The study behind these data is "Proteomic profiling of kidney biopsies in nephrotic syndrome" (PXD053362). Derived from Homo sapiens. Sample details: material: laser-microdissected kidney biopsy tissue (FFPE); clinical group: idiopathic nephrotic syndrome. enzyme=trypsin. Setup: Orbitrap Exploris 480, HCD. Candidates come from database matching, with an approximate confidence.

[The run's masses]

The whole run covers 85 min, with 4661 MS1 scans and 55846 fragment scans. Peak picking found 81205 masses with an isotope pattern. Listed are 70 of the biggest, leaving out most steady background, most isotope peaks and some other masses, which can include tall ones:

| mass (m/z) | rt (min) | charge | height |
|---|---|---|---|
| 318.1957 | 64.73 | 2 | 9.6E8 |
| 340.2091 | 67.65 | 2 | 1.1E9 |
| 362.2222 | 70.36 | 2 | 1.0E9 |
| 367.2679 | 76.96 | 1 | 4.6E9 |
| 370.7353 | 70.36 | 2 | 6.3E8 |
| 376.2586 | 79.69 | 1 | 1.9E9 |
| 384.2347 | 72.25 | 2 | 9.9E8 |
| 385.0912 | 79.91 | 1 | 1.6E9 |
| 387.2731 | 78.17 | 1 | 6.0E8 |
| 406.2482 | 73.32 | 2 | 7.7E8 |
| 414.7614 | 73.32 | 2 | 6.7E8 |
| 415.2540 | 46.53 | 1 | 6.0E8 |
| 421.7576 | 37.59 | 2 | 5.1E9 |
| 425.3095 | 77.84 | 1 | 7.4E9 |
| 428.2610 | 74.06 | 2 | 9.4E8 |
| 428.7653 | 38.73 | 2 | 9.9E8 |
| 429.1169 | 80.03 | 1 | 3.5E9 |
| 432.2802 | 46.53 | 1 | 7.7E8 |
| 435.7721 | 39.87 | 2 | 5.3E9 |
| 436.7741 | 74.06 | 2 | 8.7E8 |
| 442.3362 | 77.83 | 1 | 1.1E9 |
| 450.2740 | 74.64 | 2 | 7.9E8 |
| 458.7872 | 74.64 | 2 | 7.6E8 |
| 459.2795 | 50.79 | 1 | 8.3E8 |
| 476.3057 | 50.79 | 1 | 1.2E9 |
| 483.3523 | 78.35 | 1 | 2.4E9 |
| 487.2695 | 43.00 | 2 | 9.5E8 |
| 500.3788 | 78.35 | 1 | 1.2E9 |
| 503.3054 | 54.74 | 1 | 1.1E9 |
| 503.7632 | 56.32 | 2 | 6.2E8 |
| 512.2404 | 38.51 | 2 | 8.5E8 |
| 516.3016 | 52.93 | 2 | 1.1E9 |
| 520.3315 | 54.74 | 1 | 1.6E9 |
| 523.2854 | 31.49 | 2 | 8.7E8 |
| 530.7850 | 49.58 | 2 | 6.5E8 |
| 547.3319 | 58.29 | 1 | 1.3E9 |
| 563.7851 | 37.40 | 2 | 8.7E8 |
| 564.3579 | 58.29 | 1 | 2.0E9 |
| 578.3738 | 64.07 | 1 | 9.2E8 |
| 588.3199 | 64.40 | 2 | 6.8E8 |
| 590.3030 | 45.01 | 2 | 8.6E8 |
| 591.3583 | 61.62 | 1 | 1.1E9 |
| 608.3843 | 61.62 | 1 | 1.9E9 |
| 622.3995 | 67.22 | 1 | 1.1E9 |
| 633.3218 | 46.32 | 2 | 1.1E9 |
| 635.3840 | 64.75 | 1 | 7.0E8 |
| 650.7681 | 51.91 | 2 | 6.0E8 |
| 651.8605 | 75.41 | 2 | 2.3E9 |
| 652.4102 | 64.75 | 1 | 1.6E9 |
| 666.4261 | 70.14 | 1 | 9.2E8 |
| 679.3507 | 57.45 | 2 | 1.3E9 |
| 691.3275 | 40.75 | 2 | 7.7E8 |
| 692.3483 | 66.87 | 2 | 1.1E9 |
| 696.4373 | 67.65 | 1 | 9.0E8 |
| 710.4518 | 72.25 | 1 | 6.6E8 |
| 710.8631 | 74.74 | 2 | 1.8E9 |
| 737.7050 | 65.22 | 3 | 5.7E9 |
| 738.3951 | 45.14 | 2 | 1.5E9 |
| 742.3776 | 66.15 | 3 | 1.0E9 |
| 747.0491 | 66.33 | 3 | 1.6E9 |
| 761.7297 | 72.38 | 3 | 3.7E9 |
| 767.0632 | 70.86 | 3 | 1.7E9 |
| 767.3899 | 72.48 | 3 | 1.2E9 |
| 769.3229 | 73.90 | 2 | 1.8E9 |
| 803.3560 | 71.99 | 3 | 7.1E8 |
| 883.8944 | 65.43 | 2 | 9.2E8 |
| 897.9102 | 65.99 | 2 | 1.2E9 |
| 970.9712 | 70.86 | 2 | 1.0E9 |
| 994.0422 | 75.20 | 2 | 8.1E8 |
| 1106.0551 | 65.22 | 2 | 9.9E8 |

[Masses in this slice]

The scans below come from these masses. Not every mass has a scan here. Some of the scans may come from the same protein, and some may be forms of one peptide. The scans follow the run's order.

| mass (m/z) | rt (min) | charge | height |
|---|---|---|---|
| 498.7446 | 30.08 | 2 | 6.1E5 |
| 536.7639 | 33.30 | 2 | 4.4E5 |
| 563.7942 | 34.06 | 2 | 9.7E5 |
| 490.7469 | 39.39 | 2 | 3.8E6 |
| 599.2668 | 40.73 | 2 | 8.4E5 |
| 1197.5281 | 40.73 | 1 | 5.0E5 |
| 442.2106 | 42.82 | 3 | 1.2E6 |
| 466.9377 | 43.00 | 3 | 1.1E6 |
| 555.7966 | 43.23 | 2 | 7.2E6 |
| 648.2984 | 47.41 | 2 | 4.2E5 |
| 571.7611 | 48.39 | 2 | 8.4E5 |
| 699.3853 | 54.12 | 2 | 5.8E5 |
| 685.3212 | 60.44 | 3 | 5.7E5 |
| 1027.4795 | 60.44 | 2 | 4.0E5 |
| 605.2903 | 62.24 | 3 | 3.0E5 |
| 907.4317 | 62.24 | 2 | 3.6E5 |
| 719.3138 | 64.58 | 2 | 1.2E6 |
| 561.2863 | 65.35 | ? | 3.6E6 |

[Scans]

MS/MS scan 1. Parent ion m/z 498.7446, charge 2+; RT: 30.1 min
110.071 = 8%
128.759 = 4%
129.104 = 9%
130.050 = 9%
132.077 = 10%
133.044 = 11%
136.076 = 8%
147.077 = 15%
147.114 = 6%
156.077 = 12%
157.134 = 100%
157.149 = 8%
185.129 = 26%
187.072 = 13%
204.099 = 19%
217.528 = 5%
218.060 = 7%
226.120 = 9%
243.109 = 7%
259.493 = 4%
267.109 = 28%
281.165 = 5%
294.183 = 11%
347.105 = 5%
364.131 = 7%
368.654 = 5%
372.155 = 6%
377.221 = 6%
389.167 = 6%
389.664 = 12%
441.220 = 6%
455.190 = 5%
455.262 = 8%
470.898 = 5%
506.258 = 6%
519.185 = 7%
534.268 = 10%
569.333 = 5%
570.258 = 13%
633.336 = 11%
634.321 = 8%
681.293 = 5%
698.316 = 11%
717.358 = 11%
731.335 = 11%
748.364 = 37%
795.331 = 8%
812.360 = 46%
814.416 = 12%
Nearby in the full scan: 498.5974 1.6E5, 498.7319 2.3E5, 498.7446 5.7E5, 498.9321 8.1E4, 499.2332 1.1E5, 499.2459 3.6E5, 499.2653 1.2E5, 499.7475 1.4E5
Annotated peaks: 147.114 -> y1; 294.183 -> y2; 441.220 -> y3; 570.258 -> y4; 698.316 -> y5; 812.360 -> y6; 185.129 -> b2; 129.104 -> y1-H2O; 377.221 -> y3-CH4SO; 634.321 -> y5-CH4SO; 681.293 -> y5-NH3; 748.364 -> y6-CH4SO; 795.331 -> y6-NH3; 281.165 -> b3-H2O; 157.134 -> a2; 372.155 -> internal NQE; 519.185 -> internal NQEM(ox)
Assignment: AINQEM(ox)FK
Est. probability: 99%

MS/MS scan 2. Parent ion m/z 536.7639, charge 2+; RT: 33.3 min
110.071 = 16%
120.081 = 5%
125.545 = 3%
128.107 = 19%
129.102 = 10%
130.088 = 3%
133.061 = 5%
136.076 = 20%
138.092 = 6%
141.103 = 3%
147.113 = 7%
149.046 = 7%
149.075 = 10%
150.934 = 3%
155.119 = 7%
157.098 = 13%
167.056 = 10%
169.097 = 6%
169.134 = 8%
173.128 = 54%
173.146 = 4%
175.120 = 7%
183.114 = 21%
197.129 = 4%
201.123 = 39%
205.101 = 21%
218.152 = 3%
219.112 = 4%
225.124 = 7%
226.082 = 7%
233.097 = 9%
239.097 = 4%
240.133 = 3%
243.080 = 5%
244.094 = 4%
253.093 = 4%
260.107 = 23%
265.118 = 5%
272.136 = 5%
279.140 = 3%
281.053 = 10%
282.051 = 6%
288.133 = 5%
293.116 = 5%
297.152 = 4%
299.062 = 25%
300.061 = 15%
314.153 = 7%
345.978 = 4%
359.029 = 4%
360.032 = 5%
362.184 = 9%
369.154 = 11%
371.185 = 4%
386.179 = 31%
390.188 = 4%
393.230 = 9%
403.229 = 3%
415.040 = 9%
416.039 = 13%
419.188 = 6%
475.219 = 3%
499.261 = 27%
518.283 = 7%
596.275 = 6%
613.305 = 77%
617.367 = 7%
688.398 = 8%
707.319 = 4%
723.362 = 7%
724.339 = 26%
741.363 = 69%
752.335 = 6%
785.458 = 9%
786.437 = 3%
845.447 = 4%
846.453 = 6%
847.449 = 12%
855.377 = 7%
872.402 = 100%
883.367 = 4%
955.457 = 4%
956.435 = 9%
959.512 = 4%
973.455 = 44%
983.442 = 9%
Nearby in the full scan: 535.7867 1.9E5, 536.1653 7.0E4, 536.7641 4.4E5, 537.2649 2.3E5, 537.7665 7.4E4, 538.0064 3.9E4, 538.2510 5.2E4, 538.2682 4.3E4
Annotated peaks: 175.120 -> y1; 272.136 -> y2; 386.179 -> y3; 499.261 -> y4; 613.305 -> y5; 741.363 -> y6; 371.185 -> y6 2+; 872.402 -> y7; 973.455 -> y8; 201.123 -> b2; 369.154 -> y3-NH3; 596.275 -> y5-NH3; 723.362 -> y6-H2O; 724.339 -> y6-NH3; 362.184 -> y6-H2O 2+; 855.377 -> y7-NH3; 956.435 -> y8-NH3; 183.114 -> b2-H2O; 314.153 -> b3-H2O; 173.128 -> a2; 205.101 -> internal TM-CO; 233.097 -> internal TM; 260.107 -> internal MQ
Assignment: VTMQNLND(-h2o)R
Est. probability: 90%

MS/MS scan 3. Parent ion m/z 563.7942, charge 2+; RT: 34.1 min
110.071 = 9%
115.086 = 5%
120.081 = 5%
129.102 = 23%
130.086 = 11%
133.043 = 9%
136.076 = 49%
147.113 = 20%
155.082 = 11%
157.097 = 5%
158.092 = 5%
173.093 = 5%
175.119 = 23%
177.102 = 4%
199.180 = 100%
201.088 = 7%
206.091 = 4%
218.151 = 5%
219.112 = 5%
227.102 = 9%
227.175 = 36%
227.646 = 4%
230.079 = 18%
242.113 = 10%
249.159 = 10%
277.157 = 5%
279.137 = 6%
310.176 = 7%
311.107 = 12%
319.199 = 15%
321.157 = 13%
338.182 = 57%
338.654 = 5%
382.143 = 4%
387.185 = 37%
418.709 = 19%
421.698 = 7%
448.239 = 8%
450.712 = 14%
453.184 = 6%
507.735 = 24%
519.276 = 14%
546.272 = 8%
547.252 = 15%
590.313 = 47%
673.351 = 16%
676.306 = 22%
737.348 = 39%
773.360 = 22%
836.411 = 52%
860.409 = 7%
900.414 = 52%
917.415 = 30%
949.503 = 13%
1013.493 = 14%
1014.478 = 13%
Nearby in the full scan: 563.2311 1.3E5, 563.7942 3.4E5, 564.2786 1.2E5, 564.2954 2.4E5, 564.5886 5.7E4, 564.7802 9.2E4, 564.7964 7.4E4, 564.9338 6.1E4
Annotated peaks: 147.113 -> y1; 218.151 -> y2; 319.199 -> y3; 448.239 -> y4; 519.276 -> y5; 590.313 -> y6; 737.348 -> y7; 900.414 -> y8; 450.712 -> y8 2+; 1013.493 -> y9; 227.175 -> b2; 129.102 -> y1-H2O; 130.086 -> y1-NH3; 673.351 -> y7-CH4SO; 836.411 -> y8-CH4SO; 418.709 -> y8-CH4SO 2+; 949.503 -> y9-CH4SO; 199.180 -> a2; 155.082 -> internal TA-H2O; 173.093 -> internal TA; 201.088 -> internal AE; 249.159 -> internal LY-CO; 277.157 -> internal LY; 311.107 -> internal YM(ox); 382.143 -> internal YM(ox)A; 136.076 -> immonium Y
Assignment: ILYM(ox)AAETAK
Est. probability: 99%

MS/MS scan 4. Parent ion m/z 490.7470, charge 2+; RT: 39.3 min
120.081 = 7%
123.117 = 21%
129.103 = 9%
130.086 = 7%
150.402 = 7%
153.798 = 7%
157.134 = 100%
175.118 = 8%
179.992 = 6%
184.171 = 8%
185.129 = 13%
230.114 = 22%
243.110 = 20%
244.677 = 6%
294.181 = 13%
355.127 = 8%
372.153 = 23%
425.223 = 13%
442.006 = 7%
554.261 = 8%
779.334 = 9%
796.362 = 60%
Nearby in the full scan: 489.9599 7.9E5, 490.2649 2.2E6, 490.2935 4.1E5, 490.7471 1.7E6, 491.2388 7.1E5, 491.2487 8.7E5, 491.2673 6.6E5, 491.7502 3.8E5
Compared with scan 1, the neutral mass is about 16.00 Da lighter. Shared peaks include that scan's b2 and y2. Moved by the same mass: scan 1's y3 to 425.223, y4 to 554.261, y6 to 796.362.
Annotated peaks: 294.181 -> y2; 425.223 -> y3; 554.261 -> y4; 796.362 -> y6; 185.129 -> b2; 129.103 -> y1-H2O; 130.086 -> y1-NH3; 779.334 -> y6-NH3; 157.134 -> a2; 243.110 -> internal NQ; 372.153 -> internal NQE; 120.081 -> immonium F
Assignment: AINQEMFK
Est. probability: 95%

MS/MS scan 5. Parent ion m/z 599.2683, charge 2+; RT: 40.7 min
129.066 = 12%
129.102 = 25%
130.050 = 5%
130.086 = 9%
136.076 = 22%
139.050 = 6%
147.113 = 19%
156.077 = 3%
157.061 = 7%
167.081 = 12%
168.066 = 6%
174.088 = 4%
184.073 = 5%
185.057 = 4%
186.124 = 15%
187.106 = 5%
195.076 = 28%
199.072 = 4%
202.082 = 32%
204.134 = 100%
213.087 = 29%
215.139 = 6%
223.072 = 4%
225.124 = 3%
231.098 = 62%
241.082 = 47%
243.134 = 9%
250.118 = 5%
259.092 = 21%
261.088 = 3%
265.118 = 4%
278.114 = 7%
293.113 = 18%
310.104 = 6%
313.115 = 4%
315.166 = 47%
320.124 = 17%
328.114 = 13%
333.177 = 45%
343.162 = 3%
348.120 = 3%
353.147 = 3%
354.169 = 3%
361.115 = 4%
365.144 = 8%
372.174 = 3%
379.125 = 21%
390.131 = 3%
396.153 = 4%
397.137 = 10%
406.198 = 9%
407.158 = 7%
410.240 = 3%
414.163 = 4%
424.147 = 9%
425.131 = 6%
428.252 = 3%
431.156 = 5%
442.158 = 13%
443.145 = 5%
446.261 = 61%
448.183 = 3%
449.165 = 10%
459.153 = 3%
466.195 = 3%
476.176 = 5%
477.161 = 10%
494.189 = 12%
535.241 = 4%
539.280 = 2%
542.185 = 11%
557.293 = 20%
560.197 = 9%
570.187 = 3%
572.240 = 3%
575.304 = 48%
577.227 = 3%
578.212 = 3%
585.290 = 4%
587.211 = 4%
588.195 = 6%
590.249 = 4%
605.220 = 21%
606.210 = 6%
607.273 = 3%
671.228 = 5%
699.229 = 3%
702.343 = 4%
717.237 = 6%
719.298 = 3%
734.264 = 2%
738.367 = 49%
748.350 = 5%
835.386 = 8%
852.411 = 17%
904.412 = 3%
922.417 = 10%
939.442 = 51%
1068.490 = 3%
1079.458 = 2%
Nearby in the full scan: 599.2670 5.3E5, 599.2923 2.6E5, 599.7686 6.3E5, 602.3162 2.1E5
Annotated peaks: 147.113 -> y1; 204.134 -> y2; 333.177 -> y3; 446.261 -> y4; 575.304 -> y5; 738.367 -> y6; 852.411 -> y7; 939.442 -> y8; 1068.490 -> y9; 259.092 -> b2; 129.102 -> y1-H2O; 130.086 -> y1-NH3; 186.124 -> y2-H2O; 187.106 -> y2-NH3; 315.166 -> y3-H2O; 428.252 -> y4-H2O; 557.293 -> y5-H2O; 835.386 -> y7-NH3; 922.417 -> y8-NH3; 241.082 -> b2-H2O; 328.114 -> b3-H2O; 442.158 -> b4-H2O; 443.145 -> b4-NH3; 605.220 -> b5-H2O; 606.210 -> b5-NH3; 734.264 -> b6-H2O; 231.098 -> a2; 174.088 -> internal SN-CO; 184.073 -> internal SN-H2O; 202.082 -> internal SN; 215.139 -> internal EL-CO; 225.124 -> internal EL-H2O; 243.134 -> internal EL; 250.118 -> internal NY-CO; 265.118 -> internal YE-CO; 278.114 -> internal NY; 293.113 -> internal YE; 365.144 -> internal SNY; 372.174 -> internal ELE; 406.198 -> internal YEL; 407.158 -> internal NYE; 494.189 -> internal ESNY; 535.241 -> internal YELE; 136.076 -> immonium Y
Assignment: EESNYELEGK
Est. probability: 99%

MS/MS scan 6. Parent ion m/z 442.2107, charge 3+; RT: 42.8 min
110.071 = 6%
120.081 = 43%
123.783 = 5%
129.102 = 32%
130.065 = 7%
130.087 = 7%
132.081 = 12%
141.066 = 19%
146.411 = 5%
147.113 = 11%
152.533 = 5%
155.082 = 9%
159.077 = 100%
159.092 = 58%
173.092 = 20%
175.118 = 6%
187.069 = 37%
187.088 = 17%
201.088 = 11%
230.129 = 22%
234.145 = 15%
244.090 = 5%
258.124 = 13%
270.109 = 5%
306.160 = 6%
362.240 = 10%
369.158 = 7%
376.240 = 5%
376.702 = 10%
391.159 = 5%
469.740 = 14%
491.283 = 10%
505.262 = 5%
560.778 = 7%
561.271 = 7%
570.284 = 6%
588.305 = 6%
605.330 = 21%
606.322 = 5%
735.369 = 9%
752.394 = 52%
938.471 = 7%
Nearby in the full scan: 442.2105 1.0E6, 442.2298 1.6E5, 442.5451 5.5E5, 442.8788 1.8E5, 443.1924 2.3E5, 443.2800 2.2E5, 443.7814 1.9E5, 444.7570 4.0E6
Annotated peaks: 147.113 -> y1; 234.145 -> y2; 362.240 -> y3; 491.283 -> y4; 605.330 -> y5; 752.394 -> y6; 376.702 -> y6 2+; 938.471 -> y7; 469.740 -> y7 2+; 505.262 -> y8 2+; 187.069 -> b2; 129.102 -> y1-H2O; 130.087 -> y1-NH3; 588.305 -> y5-NH3; 735.369 -> y6-NH3; 560.778 -> y9-H2O 2+; 561.271 -> y9-NH3 2+; 159.077 -> a2; 173.092 -> internal AE-CO; 201.088 -> internal AE; 230.129 -> internal AW-CO; 258.124 -> internal AW; 391.159 -> internal FNE; 120.081 -> immonium F; 159.092 -> immonium W
Assignment: DAEAWFNEKSK
Est. probability: 99%

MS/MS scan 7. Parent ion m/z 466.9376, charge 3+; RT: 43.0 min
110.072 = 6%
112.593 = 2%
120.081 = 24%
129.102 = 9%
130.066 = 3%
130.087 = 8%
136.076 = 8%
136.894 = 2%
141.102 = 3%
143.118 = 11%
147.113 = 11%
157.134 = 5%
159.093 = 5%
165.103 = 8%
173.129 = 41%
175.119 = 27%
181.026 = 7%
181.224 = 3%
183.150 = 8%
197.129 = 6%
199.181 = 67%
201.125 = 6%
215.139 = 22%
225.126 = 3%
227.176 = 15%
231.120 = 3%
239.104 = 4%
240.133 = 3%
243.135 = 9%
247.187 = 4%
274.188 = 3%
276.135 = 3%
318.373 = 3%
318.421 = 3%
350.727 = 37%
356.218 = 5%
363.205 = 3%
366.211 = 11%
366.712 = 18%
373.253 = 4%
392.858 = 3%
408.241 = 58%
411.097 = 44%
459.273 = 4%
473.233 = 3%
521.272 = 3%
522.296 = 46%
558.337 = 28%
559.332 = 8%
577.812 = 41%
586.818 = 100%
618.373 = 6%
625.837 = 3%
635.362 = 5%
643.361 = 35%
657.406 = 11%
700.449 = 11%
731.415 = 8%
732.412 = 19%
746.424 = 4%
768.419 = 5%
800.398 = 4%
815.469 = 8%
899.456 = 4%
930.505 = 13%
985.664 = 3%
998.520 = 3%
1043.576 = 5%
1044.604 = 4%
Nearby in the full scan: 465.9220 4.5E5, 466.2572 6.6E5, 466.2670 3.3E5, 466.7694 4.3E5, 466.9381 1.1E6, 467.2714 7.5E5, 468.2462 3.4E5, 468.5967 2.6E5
Annotated peaks: 175.119 -> y1; 274.188 -> y2; 373.253 -> y3; 558.337 -> y5; 700.449 -> y6; 350.727 -> y6 2+; 815.469 -> y7; 408.241 -> y7 2+; 930.505 -> y8; 1043.576 -> y9; 522.296 -> y9 2+; 586.818 -> y10 2+; 643.361 -> y11 2+; 227.176 -> b2; 356.218 -> b3; 577.812 -> y10-H2O 2+; 199.181 -> a2; 215.139 -> internal IE-CO; 225.126 -> internal IE-H2O; 243.135 -> internal IE
Assignment: IIELDDK(me)GQVVR
Est. probability: 90%

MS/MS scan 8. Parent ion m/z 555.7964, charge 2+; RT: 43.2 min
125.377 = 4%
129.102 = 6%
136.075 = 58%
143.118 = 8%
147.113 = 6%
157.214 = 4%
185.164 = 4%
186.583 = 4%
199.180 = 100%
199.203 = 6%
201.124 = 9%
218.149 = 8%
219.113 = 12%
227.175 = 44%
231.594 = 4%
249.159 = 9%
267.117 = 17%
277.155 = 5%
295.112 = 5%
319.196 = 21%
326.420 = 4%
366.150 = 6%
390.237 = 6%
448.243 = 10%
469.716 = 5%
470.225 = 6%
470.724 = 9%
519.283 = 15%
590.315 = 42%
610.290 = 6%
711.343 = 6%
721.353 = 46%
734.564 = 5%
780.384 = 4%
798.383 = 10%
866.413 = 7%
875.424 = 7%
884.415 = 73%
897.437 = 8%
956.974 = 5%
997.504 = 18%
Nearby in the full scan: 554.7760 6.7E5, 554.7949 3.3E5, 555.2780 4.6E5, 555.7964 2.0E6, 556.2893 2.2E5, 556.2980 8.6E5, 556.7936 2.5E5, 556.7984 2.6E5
Compared with scan 3, this peptide measures about 16.00 Da lighter. Recurring here: scan 3's b2, y1, y2, y3, y4, y5 and y6. Moved by the same mass: that scan's y7 to 721.353, y8 to 884.415, y9 to 997.504.
Annotated peaks: 147.113 -> y1; 218.149 -> y2; 319.196 -> y3; 448.243 -> y4; 519.283 -> y5; 590.315 -> y6; 721.353 -> y7; 884.415 -> y8; 997.504 -> y9; 227.175 -> b2; 390.237 -> b3; 129.102 -> y1-H2O; 201.124 -> y2-NH3; 866.413 -> y8-H2O; 875.424 -> b8-H2O; 199.180 -> a2; 249.159 -> internal LY-CO; 267.117 -> internal YM-CO; 277.155 -> internal LY; 295.112 -> internal YM; 366.150 -> internal YMA; 136.075 -> immonium Y
Assignment: ILYMAAETAK
Est. probability: 99%

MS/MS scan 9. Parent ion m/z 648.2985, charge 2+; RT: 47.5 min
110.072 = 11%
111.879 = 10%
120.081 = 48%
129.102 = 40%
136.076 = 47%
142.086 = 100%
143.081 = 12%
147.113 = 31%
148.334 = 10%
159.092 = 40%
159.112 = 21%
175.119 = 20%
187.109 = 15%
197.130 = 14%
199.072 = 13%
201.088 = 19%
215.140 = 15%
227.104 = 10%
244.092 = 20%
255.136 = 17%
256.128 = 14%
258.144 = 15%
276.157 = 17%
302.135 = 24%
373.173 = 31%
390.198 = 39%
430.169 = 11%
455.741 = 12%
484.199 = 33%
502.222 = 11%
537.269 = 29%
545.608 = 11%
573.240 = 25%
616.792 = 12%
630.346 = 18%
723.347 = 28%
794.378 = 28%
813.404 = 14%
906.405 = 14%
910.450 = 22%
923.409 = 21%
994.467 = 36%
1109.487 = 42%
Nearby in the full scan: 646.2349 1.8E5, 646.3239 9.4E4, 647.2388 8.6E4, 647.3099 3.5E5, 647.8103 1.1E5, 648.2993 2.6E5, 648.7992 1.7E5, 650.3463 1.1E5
Annotated peaks: 147.113 -> y1; 276.157 -> y2; 390.198 -> y3; 537.269 -> y4; 723.347 -> y5; 794.378 -> y6; 994.467 -> y8; 1109.487 -> y9; 302.135 -> b2; 373.173 -> b3; 502.222 -> b4; 906.405 -> b7; 129.102 -> y1-H2O; 258.144 -> y2-H2O; 484.199 -> b4-H2O; 159.112 -> a1; 201.088 -> internal AE; 244.092 -> internal NE; 120.081 -> immonium F; 159.092 -> immonium W
Assignment: K(cm)DAEAWFNEK
Est. probability: 75%

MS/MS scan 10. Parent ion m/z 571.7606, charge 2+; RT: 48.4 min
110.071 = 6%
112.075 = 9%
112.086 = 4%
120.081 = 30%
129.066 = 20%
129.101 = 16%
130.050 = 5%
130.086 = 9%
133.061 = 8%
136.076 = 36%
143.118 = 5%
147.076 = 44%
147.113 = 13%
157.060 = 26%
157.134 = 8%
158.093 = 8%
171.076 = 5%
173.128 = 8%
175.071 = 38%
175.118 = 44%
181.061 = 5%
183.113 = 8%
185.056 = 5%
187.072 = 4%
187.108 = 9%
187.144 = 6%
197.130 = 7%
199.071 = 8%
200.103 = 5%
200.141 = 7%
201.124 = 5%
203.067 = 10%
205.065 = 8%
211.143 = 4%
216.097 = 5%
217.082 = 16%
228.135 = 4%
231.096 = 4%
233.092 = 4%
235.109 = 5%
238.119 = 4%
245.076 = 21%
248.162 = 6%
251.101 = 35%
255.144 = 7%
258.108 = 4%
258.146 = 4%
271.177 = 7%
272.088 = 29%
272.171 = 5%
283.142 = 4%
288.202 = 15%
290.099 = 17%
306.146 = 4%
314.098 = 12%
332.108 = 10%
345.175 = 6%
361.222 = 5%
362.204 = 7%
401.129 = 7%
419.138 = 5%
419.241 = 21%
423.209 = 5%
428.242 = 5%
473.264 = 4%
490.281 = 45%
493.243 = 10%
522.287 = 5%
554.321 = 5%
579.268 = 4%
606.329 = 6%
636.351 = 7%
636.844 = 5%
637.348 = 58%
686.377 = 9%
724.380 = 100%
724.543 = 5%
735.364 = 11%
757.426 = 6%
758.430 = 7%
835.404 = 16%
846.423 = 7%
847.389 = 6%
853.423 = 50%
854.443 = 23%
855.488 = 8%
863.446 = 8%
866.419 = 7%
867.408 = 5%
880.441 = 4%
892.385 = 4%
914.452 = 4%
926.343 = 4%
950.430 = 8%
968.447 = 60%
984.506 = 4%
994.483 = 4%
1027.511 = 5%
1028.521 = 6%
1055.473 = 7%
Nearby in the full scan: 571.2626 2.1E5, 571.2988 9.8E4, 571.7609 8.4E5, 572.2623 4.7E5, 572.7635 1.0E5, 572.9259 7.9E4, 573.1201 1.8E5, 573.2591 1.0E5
Annotated peaks: 175.118 -> y1; 288.202 -> y2; 419.241 -> y3; 490.281 -> y4; 637.348 -> y5; 724.380 -> y6; 853.423 -> y7; 968.447 -> y8; 1055.473 -> y9; 175.071 -> b2; 290.099 -> b3; 419.138 -> b4; 158.093 -> y1-NH3; 271.177 -> y2-NH3; 835.404 -> y7-H2O; 950.430 -> y8-H2O; 157.060 -> b2-H2O; 272.088 -> b3-H2O; 401.129 -> b4-H2O; 147.076 -> a2; 185.056 -> internal SD-H2O; 199.071 -> internal ES-H2O; 203.067 -> internal SD; 217.082 -> internal ES; 235.109 -> internal SF; 245.076 -> internal DE; 306.146 -> internal SFA; 314.098 -> internal SDE-H2O; 332.108 -> internal SDE; 112.086 -> immonium R-NH3; 120.081 -> immonium F
Assignment: SSDESFAMIR
Est. probability: 99%

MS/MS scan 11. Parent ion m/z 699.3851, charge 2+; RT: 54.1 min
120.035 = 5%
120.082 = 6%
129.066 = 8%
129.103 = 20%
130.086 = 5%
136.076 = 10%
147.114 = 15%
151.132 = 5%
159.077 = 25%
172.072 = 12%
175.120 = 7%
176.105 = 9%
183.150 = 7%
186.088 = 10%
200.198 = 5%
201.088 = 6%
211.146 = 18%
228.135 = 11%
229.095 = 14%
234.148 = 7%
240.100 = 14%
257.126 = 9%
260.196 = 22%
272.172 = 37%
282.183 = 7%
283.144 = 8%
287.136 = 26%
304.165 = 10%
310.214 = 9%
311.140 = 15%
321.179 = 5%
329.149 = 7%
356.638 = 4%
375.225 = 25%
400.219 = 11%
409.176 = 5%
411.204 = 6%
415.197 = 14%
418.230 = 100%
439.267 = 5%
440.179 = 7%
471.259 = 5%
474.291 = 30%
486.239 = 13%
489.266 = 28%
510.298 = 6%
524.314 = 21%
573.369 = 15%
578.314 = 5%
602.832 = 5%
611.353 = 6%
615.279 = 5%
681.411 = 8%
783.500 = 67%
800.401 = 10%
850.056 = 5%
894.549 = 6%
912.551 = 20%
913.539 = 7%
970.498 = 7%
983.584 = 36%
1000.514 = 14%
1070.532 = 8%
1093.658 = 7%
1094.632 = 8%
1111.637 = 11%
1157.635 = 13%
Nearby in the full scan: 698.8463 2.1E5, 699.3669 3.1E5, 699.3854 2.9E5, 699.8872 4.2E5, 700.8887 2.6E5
Annotated peaks: 147.114 -> y1; 260.196 -> y2; 375.225 -> y3; 474.291 -> y4; 573.369 -> y5; 783.500 -> y7; 912.551 -> y8; 983.584 -> y9; 1111.637 -> y10; 159.077 -> b2; 287.136 -> b3; 415.197 -> b4; 486.239 -> b5; 615.279 -> b6; 129.103 -> y1-H2O; 130.086 -> y1-NH3; 894.549 -> y8-H2O; 1094.632 -> y10-NH3; 611.353 -> y11-H2O 2+; 310.214 -> internal PLV; 329.149 -> internal QAE; 524.314 -> internal PLVVD
Assignment: TGQQAEPLVVDLK
Est. probability: 99%

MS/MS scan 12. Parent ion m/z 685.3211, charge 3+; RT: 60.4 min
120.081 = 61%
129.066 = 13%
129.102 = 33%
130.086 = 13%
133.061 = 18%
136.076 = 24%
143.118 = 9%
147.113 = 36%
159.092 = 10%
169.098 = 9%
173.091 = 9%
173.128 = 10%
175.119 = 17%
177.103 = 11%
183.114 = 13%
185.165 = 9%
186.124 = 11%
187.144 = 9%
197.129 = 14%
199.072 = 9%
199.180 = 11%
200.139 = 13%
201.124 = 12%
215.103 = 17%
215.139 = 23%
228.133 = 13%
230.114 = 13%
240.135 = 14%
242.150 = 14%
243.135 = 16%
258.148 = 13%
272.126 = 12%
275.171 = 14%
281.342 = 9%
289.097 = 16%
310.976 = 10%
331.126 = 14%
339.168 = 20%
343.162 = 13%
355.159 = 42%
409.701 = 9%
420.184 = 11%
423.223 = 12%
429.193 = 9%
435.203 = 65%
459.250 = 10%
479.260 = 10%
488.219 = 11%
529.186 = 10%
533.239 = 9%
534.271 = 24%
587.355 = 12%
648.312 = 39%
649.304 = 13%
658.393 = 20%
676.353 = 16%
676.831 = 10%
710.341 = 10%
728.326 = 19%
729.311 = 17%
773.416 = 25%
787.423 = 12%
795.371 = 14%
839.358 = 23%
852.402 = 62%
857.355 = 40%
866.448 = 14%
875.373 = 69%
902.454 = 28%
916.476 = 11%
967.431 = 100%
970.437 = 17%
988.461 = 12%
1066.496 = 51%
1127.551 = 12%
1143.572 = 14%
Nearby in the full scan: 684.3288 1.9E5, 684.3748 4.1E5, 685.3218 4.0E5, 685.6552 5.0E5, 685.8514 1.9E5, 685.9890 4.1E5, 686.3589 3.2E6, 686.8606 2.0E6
Annotated peaks: 147.113 -> y1; 275.171 -> y2; 435.203 -> y3; 534.271 -> y4; 648.312 -> y5; 795.371 -> y6; 852.402 -> y7; 967.431 -> y8; 1066.496 -> y9; 230.114 -> b2; 875.373 -> b9; 988.461 -> b10; 129.102 -> y1-H2O; 130.086 -> y1-NH3; 258.148 -> y2-NH3; 728.326 -> b8-H2O; 729.311 -> b8-NH3; 857.355 -> b9-H2O; 970.437 -> b10-H2O; 173.128 -> internal TV-CO; 183.114 -> internal TV-H2O; 201.124 -> internal TV; 215.103 -> internal VD; 215.139 -> internal EI-CO; 243.135 -> internal EI; 272.126 -> internal VDG; 289.097 -> internal C(cam)Q; 331.126 -> internal TGGD; 120.081 -> immonium F
Assignment: QTVTGGDSEIVDGFNVC(cam)QK
Est. probability: 99%

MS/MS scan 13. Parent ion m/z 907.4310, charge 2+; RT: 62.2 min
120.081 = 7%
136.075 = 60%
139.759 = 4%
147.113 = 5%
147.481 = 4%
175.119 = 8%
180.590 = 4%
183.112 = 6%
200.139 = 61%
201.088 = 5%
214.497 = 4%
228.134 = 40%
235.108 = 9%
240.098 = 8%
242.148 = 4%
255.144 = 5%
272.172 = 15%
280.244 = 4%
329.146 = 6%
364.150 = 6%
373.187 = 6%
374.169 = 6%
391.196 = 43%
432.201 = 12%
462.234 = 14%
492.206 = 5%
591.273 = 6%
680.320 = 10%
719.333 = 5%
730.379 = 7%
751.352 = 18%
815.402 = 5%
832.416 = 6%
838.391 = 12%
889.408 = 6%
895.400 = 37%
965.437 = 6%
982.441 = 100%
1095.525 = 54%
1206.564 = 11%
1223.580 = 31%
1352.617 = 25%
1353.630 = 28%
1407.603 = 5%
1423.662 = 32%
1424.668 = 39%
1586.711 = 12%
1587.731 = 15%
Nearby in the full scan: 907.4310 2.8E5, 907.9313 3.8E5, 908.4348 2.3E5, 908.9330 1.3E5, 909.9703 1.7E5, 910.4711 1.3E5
Annotated peaks: 175.119 -> y1; 272.172 -> y2; 432.201 -> y3; 680.320 -> y5; 751.352 -> y6; 838.391 -> y7; 895.400 -> y8; 982.441 -> y9; 1095.525 -> y10; 1223.580 -> y11; 1352.617 -> y12; 1423.662 -> y13; 1586.711 -> y14; 228.134 -> b2; 391.196 -> b3; 462.234 -> b4; 591.273 -> b5; 719.333 -> b6; 832.416 -> b7; 255.144 -> y2-NH3; 1206.564 -> y11-NH3; 373.187 -> b3-H2O; 374.169 -> b3-NH3; 815.402 -> b7-NH3; 200.139 -> a2; 201.088 -> internal AE; 235.108 -> internal YA; 242.148 -> internal QL; 329.146 -> internal AEQ; 364.150 -> internal YAE; 492.206 -> internal YAEQ; 120.081 -> immonium F; 136.075 -> immonium Y; 1353.630 -> y12 isotope; 1424.668 -> y13 isotope
Assignment: NLYAEQLSGSAFTC(cam)PR
Est. probability: 99%

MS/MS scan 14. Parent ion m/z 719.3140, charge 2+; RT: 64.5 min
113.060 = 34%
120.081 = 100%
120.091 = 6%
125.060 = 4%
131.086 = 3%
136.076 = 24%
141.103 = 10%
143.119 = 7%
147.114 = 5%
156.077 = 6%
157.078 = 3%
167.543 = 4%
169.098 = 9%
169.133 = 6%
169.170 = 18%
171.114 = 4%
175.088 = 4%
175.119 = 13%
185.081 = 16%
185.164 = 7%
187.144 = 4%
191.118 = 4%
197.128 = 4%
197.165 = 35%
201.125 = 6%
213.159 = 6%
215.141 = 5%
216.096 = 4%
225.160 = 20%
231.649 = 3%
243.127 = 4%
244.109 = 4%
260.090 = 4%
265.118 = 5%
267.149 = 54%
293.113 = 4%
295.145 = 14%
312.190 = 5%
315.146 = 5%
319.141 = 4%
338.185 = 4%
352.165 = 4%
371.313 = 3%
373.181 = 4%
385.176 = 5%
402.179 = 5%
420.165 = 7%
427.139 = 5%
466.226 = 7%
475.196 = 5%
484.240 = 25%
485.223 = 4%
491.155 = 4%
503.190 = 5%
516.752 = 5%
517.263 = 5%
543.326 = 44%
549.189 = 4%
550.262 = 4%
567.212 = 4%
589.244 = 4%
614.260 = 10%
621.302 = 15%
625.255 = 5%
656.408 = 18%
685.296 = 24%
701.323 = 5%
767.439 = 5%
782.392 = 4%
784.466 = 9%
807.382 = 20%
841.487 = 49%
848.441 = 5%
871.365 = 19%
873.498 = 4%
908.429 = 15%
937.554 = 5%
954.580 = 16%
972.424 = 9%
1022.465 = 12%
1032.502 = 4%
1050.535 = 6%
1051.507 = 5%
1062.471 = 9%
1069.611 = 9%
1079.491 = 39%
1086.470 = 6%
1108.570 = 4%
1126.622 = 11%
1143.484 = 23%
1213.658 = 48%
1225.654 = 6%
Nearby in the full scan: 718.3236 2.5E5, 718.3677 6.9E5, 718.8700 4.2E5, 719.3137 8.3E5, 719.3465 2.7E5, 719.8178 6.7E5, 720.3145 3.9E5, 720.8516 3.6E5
Annotated peaks: 175.119 -> y1; 338.185 -> y2; 485.223 -> y3; 614.260 -> y4; 685.296 -> y5; 871.365 -> y6; 972.424 -> y7; 1086.470 -> y8; 1143.484 -> y9; 295.145 -> b2; 352.165 -> b3; 550.262 -> y4-CH4SO; 621.302 -> y5-CH4SO; 807.382 -> y6-CH4SO; 908.429 -> y7-CH4SO; 1022.465 -> y8-CH4SO; 1079.491 -> y9-CH4SO; 267.149 -> a2; 319.141 -> internal FGN; 402.179 -> internal NTW; 120.081 -> immonium F; 136.076 -> immonium Y
Assignment: FFGNTWAEM(ox)YR
Est. probability: 99%

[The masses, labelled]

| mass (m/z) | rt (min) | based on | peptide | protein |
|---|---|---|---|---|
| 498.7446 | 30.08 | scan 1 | AINQEM(ox)FK | GLYAT |
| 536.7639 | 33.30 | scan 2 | VTMQNLND(-h2o)R | KRT10 (or a close relative), a contaminant |
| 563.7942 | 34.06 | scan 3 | ILYM(ox)AAETAK | GLYAT |
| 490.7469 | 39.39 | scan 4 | AINQEMFK | GLYAT |
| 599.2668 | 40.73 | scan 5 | EESNYELEGK | KRT10 (or a close relative), a contaminant |
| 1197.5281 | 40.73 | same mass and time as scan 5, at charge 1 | EESNYELEGK | KRT10 (or a close relative), a contaminant |
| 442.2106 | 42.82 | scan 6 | DAEAWFNEKSK | KRT10 (or a close relative), a contaminant |
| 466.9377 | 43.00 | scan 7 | IIELDDK(me)GQVVR | BBOX1 |
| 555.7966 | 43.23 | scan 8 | ILYMAAETAK | GLYAT |
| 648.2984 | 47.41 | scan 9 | K(cm)DAEAWFNEK (uncertain) | KRT10 (or a close relative), a contaminant, if the peptide is right |
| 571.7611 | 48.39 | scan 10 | SSDESFAMIR | OXCT1 |
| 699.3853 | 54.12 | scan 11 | TGQQAEPLVVDLK | DAB2 |
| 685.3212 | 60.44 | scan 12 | QTVTGGDSEIVDGFNVC(cam)QK | BBOX1 |
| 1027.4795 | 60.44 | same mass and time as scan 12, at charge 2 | QTVTGGDSEIVDGFNVC(cam)QK | BBOX1 |
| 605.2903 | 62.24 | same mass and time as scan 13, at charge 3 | NLYAEQLSGSAFTC(cam)PR | HGD |
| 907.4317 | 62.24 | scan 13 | NLYAEQLSGSAFTC(cam)PR | HGD |
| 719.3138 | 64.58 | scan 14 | FFGNTWAEM(ox)YR | AKR7A3 |
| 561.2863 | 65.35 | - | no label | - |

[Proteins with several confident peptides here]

- Scans 1, 3, 4 and 8: 2 peptides of Glycine N-acyltransferase (GLYAT, Q6IB77). These scans cover residues 132-141 and 162-169 of its 296 residues.
- Scans 2, 5 and 6: 3 peptides of Keratin, type I cytoskeletal 10 (KRT10, P13645), a common contaminant. These scans cover residues 148-156, 168-177 and 335-345 of its 584 residues. 1 of the peptides could also come from a close relative. Scan 9 may belong here too.
- Scans 7 and 12: 2 peptides of Gamma-butyrobetaine dioxygenase (BBOX1, O75936). These scans cover residues 222-240 and 277-288 of its 387 residues.